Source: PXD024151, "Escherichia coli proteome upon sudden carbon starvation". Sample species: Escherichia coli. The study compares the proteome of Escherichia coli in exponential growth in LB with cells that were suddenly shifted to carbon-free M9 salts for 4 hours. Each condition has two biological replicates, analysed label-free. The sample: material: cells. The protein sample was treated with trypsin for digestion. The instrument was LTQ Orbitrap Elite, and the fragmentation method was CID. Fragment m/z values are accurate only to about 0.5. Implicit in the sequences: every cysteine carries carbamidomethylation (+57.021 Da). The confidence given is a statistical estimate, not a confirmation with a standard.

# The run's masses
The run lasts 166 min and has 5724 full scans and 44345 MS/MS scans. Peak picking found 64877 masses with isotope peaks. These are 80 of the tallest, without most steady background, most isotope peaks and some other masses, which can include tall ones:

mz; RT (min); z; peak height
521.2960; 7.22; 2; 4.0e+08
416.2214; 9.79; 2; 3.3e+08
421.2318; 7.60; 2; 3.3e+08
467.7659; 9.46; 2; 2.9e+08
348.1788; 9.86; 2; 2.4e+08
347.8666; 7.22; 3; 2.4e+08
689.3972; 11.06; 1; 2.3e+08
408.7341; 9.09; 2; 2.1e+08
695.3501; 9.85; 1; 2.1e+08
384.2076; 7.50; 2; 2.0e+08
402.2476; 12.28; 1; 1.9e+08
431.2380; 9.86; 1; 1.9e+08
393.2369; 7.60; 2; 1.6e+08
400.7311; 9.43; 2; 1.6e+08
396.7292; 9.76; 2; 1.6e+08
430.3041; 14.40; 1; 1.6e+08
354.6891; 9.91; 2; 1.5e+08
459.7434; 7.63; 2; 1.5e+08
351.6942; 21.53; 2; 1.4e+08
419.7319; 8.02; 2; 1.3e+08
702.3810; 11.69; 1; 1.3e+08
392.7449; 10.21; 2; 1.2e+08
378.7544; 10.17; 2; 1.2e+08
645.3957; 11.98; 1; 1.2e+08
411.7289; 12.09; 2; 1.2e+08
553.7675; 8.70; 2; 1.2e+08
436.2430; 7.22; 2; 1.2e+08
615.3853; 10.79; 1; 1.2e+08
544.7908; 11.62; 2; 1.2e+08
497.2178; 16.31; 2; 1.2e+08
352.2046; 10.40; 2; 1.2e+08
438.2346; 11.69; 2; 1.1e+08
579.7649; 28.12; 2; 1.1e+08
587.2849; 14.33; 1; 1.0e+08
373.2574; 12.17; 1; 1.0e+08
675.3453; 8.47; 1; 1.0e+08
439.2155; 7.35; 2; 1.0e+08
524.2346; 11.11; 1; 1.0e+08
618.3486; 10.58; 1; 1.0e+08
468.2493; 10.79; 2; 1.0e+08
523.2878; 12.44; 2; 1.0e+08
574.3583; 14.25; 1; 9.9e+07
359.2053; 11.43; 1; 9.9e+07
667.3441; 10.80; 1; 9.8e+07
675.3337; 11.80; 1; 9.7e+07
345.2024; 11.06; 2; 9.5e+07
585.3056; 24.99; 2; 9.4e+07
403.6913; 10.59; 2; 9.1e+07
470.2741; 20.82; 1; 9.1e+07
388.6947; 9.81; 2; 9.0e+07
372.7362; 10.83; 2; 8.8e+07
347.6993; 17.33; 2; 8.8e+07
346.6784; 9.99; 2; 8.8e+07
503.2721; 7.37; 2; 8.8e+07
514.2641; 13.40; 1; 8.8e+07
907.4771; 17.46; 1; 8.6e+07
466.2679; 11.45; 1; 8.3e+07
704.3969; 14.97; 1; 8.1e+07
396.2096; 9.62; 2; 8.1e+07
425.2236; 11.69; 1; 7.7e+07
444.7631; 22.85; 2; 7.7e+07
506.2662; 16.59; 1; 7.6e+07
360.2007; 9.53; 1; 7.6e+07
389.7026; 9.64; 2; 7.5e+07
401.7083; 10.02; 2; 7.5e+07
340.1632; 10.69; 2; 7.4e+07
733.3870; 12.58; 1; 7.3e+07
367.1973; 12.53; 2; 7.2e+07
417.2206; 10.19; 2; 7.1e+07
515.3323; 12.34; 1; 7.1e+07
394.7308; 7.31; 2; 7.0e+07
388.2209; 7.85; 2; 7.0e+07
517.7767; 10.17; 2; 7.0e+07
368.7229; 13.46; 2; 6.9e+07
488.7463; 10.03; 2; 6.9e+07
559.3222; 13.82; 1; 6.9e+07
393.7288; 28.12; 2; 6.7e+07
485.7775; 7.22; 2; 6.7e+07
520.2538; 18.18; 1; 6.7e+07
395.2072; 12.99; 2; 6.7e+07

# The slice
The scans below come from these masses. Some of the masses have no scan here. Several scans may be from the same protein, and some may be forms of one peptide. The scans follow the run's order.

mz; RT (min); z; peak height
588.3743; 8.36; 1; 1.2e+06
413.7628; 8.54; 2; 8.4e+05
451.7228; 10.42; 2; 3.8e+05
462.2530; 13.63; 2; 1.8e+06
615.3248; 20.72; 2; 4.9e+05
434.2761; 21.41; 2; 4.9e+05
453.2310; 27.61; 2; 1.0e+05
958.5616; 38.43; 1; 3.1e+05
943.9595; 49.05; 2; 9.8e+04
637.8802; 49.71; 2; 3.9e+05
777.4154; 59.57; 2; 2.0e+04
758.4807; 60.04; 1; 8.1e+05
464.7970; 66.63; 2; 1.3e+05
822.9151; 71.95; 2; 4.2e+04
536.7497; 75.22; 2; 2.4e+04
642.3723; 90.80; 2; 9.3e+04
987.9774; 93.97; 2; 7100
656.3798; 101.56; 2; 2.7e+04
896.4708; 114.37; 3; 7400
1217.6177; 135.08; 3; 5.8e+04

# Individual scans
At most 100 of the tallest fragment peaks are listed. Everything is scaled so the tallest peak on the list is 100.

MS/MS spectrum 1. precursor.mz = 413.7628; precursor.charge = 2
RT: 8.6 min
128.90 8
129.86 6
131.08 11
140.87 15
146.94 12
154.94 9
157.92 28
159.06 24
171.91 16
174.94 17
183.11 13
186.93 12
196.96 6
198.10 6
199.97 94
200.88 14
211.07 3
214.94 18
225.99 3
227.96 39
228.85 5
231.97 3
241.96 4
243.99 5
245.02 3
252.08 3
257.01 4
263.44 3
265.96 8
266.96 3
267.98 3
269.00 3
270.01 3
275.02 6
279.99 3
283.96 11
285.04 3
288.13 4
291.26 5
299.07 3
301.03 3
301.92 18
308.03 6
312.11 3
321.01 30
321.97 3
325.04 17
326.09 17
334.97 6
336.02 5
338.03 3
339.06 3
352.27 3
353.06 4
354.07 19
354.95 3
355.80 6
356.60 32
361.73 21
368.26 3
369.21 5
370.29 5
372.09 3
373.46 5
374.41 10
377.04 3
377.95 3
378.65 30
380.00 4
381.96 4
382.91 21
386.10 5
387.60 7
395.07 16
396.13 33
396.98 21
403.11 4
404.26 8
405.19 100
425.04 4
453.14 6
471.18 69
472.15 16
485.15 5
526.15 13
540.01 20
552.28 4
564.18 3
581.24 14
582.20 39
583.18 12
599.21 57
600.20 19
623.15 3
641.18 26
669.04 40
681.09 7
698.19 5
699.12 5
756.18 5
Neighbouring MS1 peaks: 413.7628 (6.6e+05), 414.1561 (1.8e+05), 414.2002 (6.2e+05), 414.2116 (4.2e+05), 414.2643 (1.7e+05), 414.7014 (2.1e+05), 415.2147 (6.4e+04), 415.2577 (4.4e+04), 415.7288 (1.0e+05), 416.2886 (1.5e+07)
Peak labels:
146.94 y1
199.97 a2
211.07 b2-NH3
227.96 b2
275.02 y2
338.03 b3-H2O
339.06 b3-NH3
356.60 y6^2+
471.18 y4
472.15 y4 iso1
552.28 b5
599.21 y5
600.20 y5 iso1
Candidate sequences: {"NIQPVKK": "confident"}

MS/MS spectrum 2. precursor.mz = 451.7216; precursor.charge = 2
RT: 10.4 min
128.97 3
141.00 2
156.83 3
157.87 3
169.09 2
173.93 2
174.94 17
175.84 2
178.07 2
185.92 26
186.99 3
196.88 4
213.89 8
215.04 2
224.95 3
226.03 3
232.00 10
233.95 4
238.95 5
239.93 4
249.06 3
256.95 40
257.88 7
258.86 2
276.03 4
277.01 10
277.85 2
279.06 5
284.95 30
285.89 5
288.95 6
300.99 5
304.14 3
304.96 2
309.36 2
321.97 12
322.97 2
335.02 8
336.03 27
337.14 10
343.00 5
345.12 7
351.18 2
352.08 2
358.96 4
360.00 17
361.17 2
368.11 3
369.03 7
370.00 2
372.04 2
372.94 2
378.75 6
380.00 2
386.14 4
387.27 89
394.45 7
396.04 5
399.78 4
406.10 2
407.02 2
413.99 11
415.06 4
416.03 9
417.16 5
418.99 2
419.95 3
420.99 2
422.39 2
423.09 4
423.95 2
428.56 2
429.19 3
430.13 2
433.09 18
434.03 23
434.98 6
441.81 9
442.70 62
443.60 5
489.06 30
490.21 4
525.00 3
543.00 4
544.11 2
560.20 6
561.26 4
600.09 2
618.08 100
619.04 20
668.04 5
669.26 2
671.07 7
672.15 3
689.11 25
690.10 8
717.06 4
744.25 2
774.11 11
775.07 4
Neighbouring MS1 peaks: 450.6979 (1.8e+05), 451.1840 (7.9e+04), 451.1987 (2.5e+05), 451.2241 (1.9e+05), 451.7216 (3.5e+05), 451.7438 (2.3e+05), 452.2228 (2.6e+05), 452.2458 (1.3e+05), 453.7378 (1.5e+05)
Peak labels:
128.97 b2
174.94 y1
185.92 b3
232.00 y2
256.95 a4
284.95 b4
343.00 y3-NH3
360.00 y3
361.17 y3 iso1
387.27 y7^2+
396.04 b5-H2O
413.99 b5
415.06 b5 iso1
442.70 precursor-H2O^2+
489.06 y4
490.21 y4 iso1
543.00 b6
544.11 b6 iso1
600.09 y5-H2O
618.08 y5
619.04 y5 iso1
671.07 b7
672.15 b7 iso1
774.11 y7
775.07 y7 iso1
Candidate sequences: {"GAGVEEQGR": "confident"}

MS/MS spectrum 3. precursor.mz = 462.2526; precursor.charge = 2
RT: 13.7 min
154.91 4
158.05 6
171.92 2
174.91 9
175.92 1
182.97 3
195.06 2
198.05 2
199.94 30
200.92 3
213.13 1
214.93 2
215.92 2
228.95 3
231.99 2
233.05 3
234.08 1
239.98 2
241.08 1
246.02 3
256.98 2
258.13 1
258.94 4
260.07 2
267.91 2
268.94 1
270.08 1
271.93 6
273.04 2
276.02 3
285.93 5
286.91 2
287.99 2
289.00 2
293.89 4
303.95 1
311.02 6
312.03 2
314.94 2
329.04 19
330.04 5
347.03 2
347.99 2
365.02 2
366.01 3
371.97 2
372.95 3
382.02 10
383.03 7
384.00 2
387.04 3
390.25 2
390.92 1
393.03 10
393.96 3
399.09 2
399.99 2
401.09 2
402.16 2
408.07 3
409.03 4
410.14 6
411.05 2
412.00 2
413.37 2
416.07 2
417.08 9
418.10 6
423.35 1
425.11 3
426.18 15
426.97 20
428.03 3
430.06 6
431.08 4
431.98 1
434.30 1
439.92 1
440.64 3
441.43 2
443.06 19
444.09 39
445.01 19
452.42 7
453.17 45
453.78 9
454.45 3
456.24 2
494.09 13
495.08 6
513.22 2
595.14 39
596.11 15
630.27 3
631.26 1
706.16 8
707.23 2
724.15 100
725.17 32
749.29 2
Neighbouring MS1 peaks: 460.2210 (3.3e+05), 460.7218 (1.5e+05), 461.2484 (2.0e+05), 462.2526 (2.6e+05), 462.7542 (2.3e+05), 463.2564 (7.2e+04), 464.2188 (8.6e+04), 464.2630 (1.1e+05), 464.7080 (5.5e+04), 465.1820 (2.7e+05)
Peak labels:
174.91 y1
182.97 b2-NH3
199.94 b2
228.95 y2-NH3
246.02 y2
311.02 b3-H2O
329.04 b3
393.03 y3
393.96 y3 iso1
430.06 b4
453.17 precursor-H2O^2+
494.09 y4
595.14 y5
596.11 y5 iso1
706.16 y6-H2O
724.15 y6
725.17 y6 iso1
Candidate sequences: {"AKETTFAR": "confident"}

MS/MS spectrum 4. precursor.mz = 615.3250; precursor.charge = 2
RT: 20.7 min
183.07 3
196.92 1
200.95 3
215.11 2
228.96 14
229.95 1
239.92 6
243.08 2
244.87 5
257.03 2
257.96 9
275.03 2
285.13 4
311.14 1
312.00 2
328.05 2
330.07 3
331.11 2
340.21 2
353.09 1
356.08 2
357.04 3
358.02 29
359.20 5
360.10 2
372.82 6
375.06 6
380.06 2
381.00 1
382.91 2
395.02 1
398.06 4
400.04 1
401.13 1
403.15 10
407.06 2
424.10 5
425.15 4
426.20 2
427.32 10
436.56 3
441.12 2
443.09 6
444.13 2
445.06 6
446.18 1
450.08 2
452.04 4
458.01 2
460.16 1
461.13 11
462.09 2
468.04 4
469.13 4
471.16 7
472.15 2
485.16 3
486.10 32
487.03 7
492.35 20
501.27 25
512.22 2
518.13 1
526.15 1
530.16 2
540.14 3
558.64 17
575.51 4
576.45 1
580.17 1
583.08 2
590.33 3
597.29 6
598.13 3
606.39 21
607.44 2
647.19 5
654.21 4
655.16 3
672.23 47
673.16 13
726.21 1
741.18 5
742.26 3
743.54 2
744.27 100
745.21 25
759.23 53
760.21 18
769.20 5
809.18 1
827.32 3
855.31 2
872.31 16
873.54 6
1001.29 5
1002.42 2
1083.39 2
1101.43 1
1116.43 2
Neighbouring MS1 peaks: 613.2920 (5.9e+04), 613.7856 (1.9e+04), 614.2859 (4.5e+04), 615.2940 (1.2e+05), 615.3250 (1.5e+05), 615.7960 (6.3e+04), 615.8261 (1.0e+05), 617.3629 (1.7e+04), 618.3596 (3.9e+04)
Peak labels:
200.95 a2
228.96 b2
257.03 y2-H2O
257.96 y2-NH3
275.03 y2
330.07 a3
358.02 b3
359.20 b3 iso1
403.15 y3
443.09 a4
471.16 b4
472.15 b4 iso1
492.35 y9-H2O^2+
501.27 y9^2+
540.14 b5-H2O
558.64 y10^2+
606.39 precursor-H2O^2+
654.21 y6-H2O
672.23 y6
673.16 y6 iso1
741.18 y7-H2O
759.23 y7
760.21 y7 iso1
827.32 b8
872.31 y8
1083.39 b10
Candidate sequences: {"LDEISPGDKQK": "confident"}

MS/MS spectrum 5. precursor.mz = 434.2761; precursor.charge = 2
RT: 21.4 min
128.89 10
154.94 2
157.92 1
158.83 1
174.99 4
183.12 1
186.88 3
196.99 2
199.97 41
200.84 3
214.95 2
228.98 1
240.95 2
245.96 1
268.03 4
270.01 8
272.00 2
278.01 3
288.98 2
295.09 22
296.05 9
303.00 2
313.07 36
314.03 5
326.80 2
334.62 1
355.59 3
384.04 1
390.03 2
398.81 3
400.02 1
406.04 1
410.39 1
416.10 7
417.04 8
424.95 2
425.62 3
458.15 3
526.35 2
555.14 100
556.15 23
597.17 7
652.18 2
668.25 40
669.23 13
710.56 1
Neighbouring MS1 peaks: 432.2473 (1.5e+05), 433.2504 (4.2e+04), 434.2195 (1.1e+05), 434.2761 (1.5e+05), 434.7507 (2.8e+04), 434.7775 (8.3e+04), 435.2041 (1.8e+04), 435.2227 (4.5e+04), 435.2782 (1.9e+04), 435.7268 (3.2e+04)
Peak labels:
174.99 y1
199.97 b2
278.01 y5^2+
295.09 b3-H2O
313.07 b3
398.81 y7^2+
458.15 y4
555.14 y5
556.15 y5 iso1
668.25 y6
669.23 y6 iso1
Candidate sequences: {"AKLPPVSR": "confident"}

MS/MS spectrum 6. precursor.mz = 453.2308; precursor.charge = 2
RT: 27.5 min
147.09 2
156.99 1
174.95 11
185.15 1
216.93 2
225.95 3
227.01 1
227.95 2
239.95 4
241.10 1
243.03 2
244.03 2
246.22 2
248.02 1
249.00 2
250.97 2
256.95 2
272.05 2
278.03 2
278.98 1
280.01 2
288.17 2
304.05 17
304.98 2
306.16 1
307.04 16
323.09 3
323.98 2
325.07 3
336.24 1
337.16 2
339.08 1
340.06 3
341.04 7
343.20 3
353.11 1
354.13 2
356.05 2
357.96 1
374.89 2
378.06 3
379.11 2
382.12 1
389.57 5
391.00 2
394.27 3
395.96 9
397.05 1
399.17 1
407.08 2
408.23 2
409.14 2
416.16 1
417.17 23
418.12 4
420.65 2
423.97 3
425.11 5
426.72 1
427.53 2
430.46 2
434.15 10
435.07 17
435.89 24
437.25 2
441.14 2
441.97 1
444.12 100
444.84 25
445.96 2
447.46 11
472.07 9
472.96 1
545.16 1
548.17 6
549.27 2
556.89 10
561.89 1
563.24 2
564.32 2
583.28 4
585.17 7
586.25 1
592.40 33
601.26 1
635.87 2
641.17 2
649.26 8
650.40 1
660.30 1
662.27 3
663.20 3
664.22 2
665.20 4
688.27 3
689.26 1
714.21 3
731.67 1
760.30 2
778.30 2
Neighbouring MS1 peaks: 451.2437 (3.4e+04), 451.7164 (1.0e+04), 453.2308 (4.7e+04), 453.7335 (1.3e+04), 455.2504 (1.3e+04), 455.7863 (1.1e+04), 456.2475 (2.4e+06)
Peak labels:
174.95 y1
239.95 b2-NH3
256.95 b2
304.05 y2
325.07 y5^2+
340.06 b3-H2O
341.04 b3-NH3
417.17 y3
418.12 y3 iso1
444.12 precursor-H2O^2+
472.07 b4-NH3
472.96 b4-NH3 iso1
548.17 y4
549.27 y4 iso1
585.17 b5-NH3
586.25 b5-NH3 iso1
649.26 y5
650.40 y5 iso1
714.21 b6-NH3
Candidate sequences: {"QQTMLER": "confident"}

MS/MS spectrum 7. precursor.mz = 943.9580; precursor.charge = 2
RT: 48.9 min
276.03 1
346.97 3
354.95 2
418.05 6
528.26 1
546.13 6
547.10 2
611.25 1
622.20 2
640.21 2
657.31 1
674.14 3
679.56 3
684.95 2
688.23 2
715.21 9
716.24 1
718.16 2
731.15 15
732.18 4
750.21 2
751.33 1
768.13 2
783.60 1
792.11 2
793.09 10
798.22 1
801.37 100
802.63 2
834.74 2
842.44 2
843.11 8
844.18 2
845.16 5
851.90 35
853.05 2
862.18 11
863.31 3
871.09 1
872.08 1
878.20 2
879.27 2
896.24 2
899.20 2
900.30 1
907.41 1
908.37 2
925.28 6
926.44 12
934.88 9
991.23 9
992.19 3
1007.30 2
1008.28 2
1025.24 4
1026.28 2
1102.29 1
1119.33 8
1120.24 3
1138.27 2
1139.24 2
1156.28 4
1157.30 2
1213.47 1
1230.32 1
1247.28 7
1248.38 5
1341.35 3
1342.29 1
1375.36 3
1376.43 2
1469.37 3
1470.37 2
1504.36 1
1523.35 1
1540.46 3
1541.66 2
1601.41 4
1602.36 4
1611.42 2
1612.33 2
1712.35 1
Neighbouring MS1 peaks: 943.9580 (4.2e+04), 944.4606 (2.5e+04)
Peak labels:
346.97 y3
354.95 a4
418.05 y4
546.13 y5
547.10 y5 iso1
674.14 y6
731.15 y7
732.18 y7 iso1
792.11 y14-H2O^2+
801.37 y14^2+
845.16 y8-NH3
851.90 y15^2+
862.18 y8
863.31 y8 iso1
878.20 b8-H2O
896.24 b8
899.20 y16-H2O^2+
934.88 precursor-H2O^2+
991.23 y9
992.19 y9 iso1
1025.24 b9
1026.28 b9 iso1
1119.33 y10
1120.24 y10 iso1
1156.28 b10
1157.30 b10 iso1
1247.28 y11
1248.38 y11 iso1
1341.35 b12
1342.29 b12 iso1
1375.36 y12
1376.43 y12 iso1
1469.37 b13
1470.37 b13 iso1
1540.46 b14
1541.66 b14 iso1
1601.41 y14
1602.36 y14 iso1
1611.42 b15
1612.33 b15 iso1
Candidate sequences: {"ALTPEQQQEMGQQAATR": "confident"}

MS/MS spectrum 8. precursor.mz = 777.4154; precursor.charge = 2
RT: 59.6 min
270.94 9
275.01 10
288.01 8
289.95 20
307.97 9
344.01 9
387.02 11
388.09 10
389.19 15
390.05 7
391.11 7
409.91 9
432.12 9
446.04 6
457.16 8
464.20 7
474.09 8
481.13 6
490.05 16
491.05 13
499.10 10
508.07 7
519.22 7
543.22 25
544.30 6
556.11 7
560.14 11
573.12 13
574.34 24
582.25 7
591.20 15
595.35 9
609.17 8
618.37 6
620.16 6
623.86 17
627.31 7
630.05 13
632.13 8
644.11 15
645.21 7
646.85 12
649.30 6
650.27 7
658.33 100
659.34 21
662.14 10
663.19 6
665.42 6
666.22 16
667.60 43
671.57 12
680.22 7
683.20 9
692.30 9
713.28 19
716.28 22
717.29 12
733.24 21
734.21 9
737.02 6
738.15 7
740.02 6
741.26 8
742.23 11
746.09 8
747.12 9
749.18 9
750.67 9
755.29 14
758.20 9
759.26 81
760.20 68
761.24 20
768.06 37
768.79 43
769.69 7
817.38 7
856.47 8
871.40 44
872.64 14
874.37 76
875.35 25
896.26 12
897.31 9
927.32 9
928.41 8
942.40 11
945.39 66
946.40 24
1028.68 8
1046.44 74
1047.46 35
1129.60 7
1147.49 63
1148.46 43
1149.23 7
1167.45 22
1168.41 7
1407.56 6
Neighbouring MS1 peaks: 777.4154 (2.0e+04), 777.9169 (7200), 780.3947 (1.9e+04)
Peak labels:
275.01 y2
289.95 b3-H2O
307.97 b3
464.20 y9-H2O^2+
490.05 b5-H2O
508.07 b5
574.34 y11^2+
591.20 b6-H2O
609.17 b6
623.86 y12^2+
658.33 y6
659.34 y6 iso1
662.14 b7-H2O
667.60 y13^2+
680.22 b7
755.29 y7-H2O
768.06 precursor-H2O^2+
874.37 y8
875.35 y8 iso1
896.26 b9
897.31 b9 iso1
945.39 y9
946.40 y9 iso1
1046.44 y10
1047.46 y10 iso1
1129.60 y11-H2O
1147.49 y11
1148.46 y11 iso1
1407.56 b14
Candidate sequences: {"GYSVTTATDGNVLKK": "confident"}

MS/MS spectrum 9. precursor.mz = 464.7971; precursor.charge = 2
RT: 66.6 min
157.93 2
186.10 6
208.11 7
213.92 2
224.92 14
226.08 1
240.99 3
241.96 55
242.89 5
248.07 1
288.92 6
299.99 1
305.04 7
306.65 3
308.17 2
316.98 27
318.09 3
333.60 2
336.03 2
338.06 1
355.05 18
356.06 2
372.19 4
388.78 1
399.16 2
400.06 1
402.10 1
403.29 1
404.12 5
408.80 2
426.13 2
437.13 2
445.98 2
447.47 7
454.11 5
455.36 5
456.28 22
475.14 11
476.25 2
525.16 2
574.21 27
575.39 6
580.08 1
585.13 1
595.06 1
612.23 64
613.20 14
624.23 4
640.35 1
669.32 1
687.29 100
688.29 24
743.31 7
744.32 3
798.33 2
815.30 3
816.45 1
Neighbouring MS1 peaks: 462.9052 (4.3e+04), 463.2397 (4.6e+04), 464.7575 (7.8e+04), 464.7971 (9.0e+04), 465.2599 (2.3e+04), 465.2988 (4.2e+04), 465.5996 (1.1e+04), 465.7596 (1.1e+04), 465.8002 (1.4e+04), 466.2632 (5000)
Peak labels:
224.92 b2-NH3
241.96 b2
305.04 y3
355.05 b3
356.06 b3 iso1
404.12 y4
426.13 a4
454.11 b4
475.14 y5
476.25 y5 iso1
525.16 b5
574.21 y6
575.39 y6 iso1
624.23 b6
687.29 y7
688.29 y7 iso1
798.33 y8-NH3
815.30 y8
816.45 y8 iso1
Candidate sequences: {"LQLVAVGTK": "confident"}

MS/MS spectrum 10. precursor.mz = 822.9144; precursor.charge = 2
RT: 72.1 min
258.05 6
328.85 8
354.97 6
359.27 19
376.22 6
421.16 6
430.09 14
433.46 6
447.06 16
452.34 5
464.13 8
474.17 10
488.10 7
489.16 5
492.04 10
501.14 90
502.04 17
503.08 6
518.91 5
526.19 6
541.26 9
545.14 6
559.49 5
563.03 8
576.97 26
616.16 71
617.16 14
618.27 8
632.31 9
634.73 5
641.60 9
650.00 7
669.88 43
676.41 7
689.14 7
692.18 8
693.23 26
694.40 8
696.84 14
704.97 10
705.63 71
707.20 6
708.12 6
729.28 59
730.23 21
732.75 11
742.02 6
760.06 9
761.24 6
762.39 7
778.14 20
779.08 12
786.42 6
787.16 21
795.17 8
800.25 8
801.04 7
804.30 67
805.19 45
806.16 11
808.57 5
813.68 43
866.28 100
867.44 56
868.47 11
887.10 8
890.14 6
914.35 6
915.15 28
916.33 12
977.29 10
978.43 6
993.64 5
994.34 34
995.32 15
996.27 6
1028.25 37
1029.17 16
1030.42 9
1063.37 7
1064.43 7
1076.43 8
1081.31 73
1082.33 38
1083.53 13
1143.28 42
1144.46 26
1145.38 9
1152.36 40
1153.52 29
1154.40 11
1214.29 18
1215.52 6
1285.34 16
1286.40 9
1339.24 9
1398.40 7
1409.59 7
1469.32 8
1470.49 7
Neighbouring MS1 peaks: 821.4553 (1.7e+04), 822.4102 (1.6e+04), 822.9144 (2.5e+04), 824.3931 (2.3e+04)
Peak labels:
430.09 y4
433.46 y8^2+
492.04 b5
501.14 y5
502.04 y5 iso1
541.26 y10^2+
545.14 b6-H2O
563.03 b6
616.16 y6
617.16 y6 iso1
650.00 b7
669.88 y13^2+
705.63 y14^2+
729.28 y7
730.23 y7 iso1
760.06 b8-H2O
778.14 b8
779.08 b8 iso1
813.68 precursor-H2O^2+
866.28 y8
867.44 y8 iso1
915.15 b9
916.33 b9 iso1
977.29 y9-NH3
978.43 y9-NH3 iso1
994.34 y9
995.32 y9 iso1
1028.25 b10
1029.17 b10 iso1
1063.37 y10-H2O
1081.31 y10
1082.33 y10 iso1
1143.28 b11
1144.46 b11 iso1
1152.36 y11
1153.52 y11 iso1
1214.29 b12
1285.34 b13
1286.40 b13 iso1
1398.40 b14
1409.59 y14
Candidate sequences: {"AYAGEASQHLDAALAR picked at isotope +1": "confident"}

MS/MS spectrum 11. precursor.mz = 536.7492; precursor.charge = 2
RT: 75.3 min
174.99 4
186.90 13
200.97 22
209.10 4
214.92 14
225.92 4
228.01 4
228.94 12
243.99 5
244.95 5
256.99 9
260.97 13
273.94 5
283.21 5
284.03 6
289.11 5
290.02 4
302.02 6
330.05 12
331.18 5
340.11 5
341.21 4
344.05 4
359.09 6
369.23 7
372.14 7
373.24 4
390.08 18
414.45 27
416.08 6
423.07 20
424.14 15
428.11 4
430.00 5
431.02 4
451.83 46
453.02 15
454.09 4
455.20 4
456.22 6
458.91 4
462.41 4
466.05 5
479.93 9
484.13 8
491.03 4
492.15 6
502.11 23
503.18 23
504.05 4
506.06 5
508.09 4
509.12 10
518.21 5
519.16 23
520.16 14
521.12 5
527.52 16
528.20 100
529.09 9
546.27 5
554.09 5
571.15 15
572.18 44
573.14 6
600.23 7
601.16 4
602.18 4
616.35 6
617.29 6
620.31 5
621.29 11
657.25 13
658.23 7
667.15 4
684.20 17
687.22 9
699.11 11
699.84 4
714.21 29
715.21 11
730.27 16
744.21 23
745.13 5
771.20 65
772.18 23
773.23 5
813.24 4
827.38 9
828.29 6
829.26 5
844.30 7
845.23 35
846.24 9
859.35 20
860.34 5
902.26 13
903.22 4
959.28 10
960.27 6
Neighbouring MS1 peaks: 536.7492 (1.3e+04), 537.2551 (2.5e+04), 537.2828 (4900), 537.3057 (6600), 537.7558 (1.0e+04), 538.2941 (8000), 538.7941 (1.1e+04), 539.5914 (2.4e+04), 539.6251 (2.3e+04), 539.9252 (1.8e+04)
Peak labels:
174.99 y1
284.03 b3-H2O
302.02 b3
359.09 b4
416.08 b5
451.83 y8^2+
455.20 b6-H2O
527.52 precursor-H2O^2+
600.23 y4
620.31 b7
657.25 y5
658.23 y5 iso1
714.21 y6
715.21 y6 iso1
771.20 y7
772.18 y7 iso1
902.26 y8
903.22 y8 iso1
959.28 y9
960.27 y9 iso1
Candidate sequences: {"LGMGGGFYDR": "confident"}

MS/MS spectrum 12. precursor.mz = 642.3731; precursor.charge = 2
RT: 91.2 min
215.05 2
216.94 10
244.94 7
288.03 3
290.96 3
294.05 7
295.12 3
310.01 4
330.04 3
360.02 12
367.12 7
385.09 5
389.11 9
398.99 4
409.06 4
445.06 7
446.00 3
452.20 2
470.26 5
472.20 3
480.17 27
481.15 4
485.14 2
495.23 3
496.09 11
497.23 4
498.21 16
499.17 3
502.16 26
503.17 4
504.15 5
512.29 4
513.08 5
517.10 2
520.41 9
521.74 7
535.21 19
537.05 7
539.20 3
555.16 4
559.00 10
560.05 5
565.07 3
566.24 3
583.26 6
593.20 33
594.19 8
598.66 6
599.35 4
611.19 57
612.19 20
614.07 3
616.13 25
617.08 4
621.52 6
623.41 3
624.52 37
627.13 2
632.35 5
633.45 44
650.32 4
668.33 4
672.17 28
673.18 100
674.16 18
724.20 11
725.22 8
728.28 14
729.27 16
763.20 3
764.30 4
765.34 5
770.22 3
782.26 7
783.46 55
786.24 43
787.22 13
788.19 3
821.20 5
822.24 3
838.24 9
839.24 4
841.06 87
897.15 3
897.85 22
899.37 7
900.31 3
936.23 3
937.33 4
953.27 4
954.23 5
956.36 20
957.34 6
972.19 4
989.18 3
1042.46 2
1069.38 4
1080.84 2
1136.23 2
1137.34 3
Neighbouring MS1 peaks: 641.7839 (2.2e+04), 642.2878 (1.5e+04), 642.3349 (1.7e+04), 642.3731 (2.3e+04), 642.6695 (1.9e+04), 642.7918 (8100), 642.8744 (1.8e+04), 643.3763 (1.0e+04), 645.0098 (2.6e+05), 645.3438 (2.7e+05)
Peak labels:
215.05 b2
290.96 y3
310.01 b3-H2O
367.12 b4-H2O
385.09 b4
480.17 b5-H2O
481.15 b5-H2O iso1
485.14 y5-NH3
498.21 b5
499.17 b5 iso1
502.16 y5
503.17 y5 iso1
535.21 y11^2+
593.20 b6-H2O
594.19 b6-H2O iso1
611.19 b6
612.19 b6 iso1
616.13 y6
617.08 y6 iso1
633.45 precursor-H2O^2+
650.32 b7-H2O
668.33 b7
673.18 y7
674.16 y7 iso1
764.30 b8-H2O
765.34 b8-NH3
782.26 b8
786.24 y8
787.22 y8 iso1
899.37 y9
900.31 y9 iso1
956.36 y10
957.34 y10 iso1
1069.38 y11
Candidate sequences: {"LTIGLIGNPNSGK": "confident"}

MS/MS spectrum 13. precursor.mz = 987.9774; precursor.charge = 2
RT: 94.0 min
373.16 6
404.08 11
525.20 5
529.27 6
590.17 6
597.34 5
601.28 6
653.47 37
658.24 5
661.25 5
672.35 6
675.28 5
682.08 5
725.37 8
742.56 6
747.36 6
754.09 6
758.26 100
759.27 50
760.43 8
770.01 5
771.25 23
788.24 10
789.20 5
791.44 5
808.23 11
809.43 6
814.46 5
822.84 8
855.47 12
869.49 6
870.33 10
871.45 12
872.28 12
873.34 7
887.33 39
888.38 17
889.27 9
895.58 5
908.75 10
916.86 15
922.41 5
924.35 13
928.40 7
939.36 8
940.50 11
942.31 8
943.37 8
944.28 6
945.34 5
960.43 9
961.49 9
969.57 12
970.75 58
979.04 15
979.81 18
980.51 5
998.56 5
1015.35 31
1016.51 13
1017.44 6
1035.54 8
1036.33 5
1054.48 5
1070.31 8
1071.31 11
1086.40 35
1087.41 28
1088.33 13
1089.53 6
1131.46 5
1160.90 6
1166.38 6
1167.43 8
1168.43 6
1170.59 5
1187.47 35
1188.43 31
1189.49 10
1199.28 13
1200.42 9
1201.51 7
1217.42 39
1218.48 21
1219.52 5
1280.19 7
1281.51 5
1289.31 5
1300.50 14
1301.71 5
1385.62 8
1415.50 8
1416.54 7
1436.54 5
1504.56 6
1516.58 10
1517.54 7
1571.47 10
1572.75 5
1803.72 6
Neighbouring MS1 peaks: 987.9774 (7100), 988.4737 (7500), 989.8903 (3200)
Peak labels:
404.08 y3
590.17 y4
658.24 b6-NH3
661.25 y5
675.28 b6
758.26 y6
759.27 y6 iso1
771.25 b7-NH3
788.24 b7
789.20 b7 iso1
870.33 y7-NH3
872.28 b8-NH3
873.34 b8-NH3 iso1
887.33 y7
888.38 y7 iso1
942.31 b9-H2O
943.37 b9-NH3
944.28 b9-NH3 iso1
960.43 b9
979.04 precursor-H2O^2+
979.81 precursor-NH3^2+
1015.35 y8
1016.51 y8 iso1
1070.31 b10-H2O
1071.31 b10-NH3
1086.40 y9
1087.41 y9 iso1
1187.47 y10
1188.43 y10 iso1
1217.42 b11
1218.48 b11 iso1
1300.50 y11
1385.62 b13
1415.50 y12
1416.54 y12 iso1
1516.58 y13
1517.54 y13 iso1
1571.47 b14
Candidate sequences: {"VNNMTDLTAQEPAWQTR": "confident"}

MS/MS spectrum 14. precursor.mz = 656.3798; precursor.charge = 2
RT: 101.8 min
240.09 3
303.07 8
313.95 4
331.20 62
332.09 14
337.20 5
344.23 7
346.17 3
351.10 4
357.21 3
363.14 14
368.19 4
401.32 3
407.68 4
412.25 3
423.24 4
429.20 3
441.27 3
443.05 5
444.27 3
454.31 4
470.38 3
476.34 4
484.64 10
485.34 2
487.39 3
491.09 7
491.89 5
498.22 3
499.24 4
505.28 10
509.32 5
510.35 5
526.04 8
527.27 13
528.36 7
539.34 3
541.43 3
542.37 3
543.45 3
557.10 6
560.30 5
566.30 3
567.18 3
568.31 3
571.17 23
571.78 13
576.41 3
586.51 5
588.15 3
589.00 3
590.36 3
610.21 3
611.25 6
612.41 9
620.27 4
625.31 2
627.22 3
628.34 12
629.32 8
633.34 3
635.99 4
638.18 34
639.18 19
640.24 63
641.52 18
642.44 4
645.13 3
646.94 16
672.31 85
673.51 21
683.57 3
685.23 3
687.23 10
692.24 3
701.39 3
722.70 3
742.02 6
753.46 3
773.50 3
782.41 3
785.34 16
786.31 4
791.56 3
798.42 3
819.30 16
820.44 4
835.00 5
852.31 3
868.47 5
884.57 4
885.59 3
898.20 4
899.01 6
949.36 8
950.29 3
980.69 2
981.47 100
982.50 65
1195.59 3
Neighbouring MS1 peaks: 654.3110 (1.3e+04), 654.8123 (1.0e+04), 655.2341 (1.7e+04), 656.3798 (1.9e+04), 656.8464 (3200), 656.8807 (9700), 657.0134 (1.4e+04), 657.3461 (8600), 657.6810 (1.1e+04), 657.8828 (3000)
Peak labels:
303.07 a3
331.20 b3
363.14 y3
499.24 a5
527.27 b5
571.17 y10^2+
640.24 b6
672.31 y6
673.51 y6 iso1
785.34 y7
786.31 y7 iso1
884.57 y8
949.36 b9
950.29 b9 iso1
981.47 y9
982.50 y9 iso1
Candidate sequences: {"LGCPVIPLVSTR": "confident"}

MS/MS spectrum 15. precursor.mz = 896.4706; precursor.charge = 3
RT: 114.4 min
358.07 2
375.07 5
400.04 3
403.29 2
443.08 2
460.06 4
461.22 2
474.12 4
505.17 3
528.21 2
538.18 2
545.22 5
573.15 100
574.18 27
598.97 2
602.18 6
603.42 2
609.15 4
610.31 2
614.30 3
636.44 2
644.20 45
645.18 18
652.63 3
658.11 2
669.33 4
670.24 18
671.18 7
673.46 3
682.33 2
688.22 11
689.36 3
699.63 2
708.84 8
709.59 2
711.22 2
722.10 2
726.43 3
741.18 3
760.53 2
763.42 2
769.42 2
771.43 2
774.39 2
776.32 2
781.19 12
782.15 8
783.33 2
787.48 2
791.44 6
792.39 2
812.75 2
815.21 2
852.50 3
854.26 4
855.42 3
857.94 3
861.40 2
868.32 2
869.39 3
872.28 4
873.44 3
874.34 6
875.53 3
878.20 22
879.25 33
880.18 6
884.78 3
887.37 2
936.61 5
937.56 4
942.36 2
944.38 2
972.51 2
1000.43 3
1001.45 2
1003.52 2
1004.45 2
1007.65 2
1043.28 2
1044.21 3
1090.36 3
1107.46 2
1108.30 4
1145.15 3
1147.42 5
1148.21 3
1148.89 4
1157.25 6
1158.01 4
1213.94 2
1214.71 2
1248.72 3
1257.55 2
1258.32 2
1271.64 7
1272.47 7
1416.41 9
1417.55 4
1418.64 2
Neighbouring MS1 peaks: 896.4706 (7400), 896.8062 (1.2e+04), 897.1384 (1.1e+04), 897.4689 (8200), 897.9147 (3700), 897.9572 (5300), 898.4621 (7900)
Peak labels:
358.07 y3-NH3
375.07 y3
400.04 b4
474.12 y4
528.21 y5-NH3
545.22 y5
602.18 y6
708.84 y15^2+
874.34 y9
875.53 y9 iso1
944.38 b9
1090.36 y11
1107.46 b23^2+
1147.42 y12
1271.64 b12
1272.47 b12 iso1
1416.41 y15
1417.55 y15 iso1
Candidate sequences: {"KSAIPMGCVLTLPATGSESNAGAVISR": "confident"}

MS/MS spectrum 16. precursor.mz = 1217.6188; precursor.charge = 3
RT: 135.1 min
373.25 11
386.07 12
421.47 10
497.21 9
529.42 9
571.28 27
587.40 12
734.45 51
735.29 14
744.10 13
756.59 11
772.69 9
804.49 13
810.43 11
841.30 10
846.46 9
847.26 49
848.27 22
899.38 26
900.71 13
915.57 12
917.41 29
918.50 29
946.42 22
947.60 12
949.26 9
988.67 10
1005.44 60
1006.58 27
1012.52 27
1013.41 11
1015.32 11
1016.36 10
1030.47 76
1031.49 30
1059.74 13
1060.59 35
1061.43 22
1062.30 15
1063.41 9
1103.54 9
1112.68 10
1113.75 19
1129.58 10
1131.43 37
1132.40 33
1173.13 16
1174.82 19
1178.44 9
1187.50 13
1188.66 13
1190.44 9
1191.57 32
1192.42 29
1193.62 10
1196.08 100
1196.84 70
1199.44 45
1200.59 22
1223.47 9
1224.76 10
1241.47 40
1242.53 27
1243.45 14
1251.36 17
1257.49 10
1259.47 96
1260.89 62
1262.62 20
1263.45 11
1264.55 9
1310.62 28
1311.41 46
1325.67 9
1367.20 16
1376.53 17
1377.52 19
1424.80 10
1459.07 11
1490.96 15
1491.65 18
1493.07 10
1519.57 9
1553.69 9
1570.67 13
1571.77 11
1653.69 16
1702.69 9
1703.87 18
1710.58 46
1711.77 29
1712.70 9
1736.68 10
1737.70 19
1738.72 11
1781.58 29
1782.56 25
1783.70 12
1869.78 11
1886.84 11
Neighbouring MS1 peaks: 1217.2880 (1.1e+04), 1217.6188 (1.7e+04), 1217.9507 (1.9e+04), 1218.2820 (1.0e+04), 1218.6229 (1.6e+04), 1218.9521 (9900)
Peak labels:
386.07 y4
497.21 y5-NH3
571.28 y6
734.45 y7
735.29 y7 iso1
847.26 y8
848.27 y8 iso1
899.38 b8-H2O
917.41 b8
946.42 y9
947.60 y9 iso1
1030.47 b9
1031.49 b9 iso1
1060.59 y10
1061.43 y10 iso1
1131.43 b10
1132.40 b10 iso1
1191.57 y11
1192.42 y11 iso1
1196.08 y23^2+
1241.47 b11-H2O
1242.53 b11-H2O iso1
1259.47 b11
1262.62 y12
1263.45 y12 iso1
1310.62 y25^2+
1367.20 y26^2+
1376.53 y13
1459.07 y28^2+ or b27^2+
1553.69 b14-NH3 or y30^2+
1570.67 b14
1571.77 b14 iso1
1653.69 y15
1703.87 b32^2+
1710.58 y16
1711.77 y16 iso1
1737.70 b16-H2O
1738.72 b16-H2O iso1
1781.58 y17
1782.56 y17 iso1
Candidate sequences: {"EKWTSTAIITQPDVGQIAGYNNAMNVIYGQAAPK picked at isotope +1": "leaning"}

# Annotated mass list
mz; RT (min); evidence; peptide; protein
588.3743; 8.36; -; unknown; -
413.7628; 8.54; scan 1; NIQPVKK; xseA
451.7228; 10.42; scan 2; GAGVEEQGR; yebE
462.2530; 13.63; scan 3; AKETTFAR; ligA
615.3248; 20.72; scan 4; LDEISPGDKQK; rnc
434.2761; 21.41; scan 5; AKLPPVSR; rlmJ
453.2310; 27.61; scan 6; QQTMLER; xseA
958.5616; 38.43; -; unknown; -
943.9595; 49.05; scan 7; ALTPEQQQEMGQQAATR; ygfA
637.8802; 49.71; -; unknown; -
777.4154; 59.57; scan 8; GYSVTTATDGNVLKK; xseA
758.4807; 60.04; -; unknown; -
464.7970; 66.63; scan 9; LQLVAVGTK; rlmH
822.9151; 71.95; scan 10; AYAGEASQHLDAALAR picked at isotope +1; feoB
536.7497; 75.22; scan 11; LGMGGGFYDR; ygfA
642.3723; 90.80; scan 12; LTIGLIGNPNSGK; feoB
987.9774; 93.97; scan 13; VNNMTDLTAQEPAWQTR; nuoC
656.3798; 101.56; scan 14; LGCPVIPLVSTR; feoB
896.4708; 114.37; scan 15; KSAIPMGCVLTLPATGSESNAGAVISR; yqhD
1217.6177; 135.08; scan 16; EKWTSTAIITQPDVGQIAGYNNAMNVIYGQAAPK picked at isotope +1 (uncertain); wzzB, if the peptide is right

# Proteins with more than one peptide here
- Scans 1, 6 and 8: 3 peptides of Exodeoxyribonuclease 7 large subunit (xseA, P04994). These scans cover residues 315-321, 405-419 and 444-450 of its 456 residues.
- Scans 7 and 11: 2 peptides of 5-formyltetrahydrofolate cyclo-ligase (ygfA, P0AC29). These scans cover residues 8-24 and 127-136 of its 182 residues.
- Scans 10, 12 and 14: 3 peptides of Fe(2+) transporter FeoB (feoB, P33650). These scans cover residues 4-16, 141-152 and 217-232 of its 773 residues.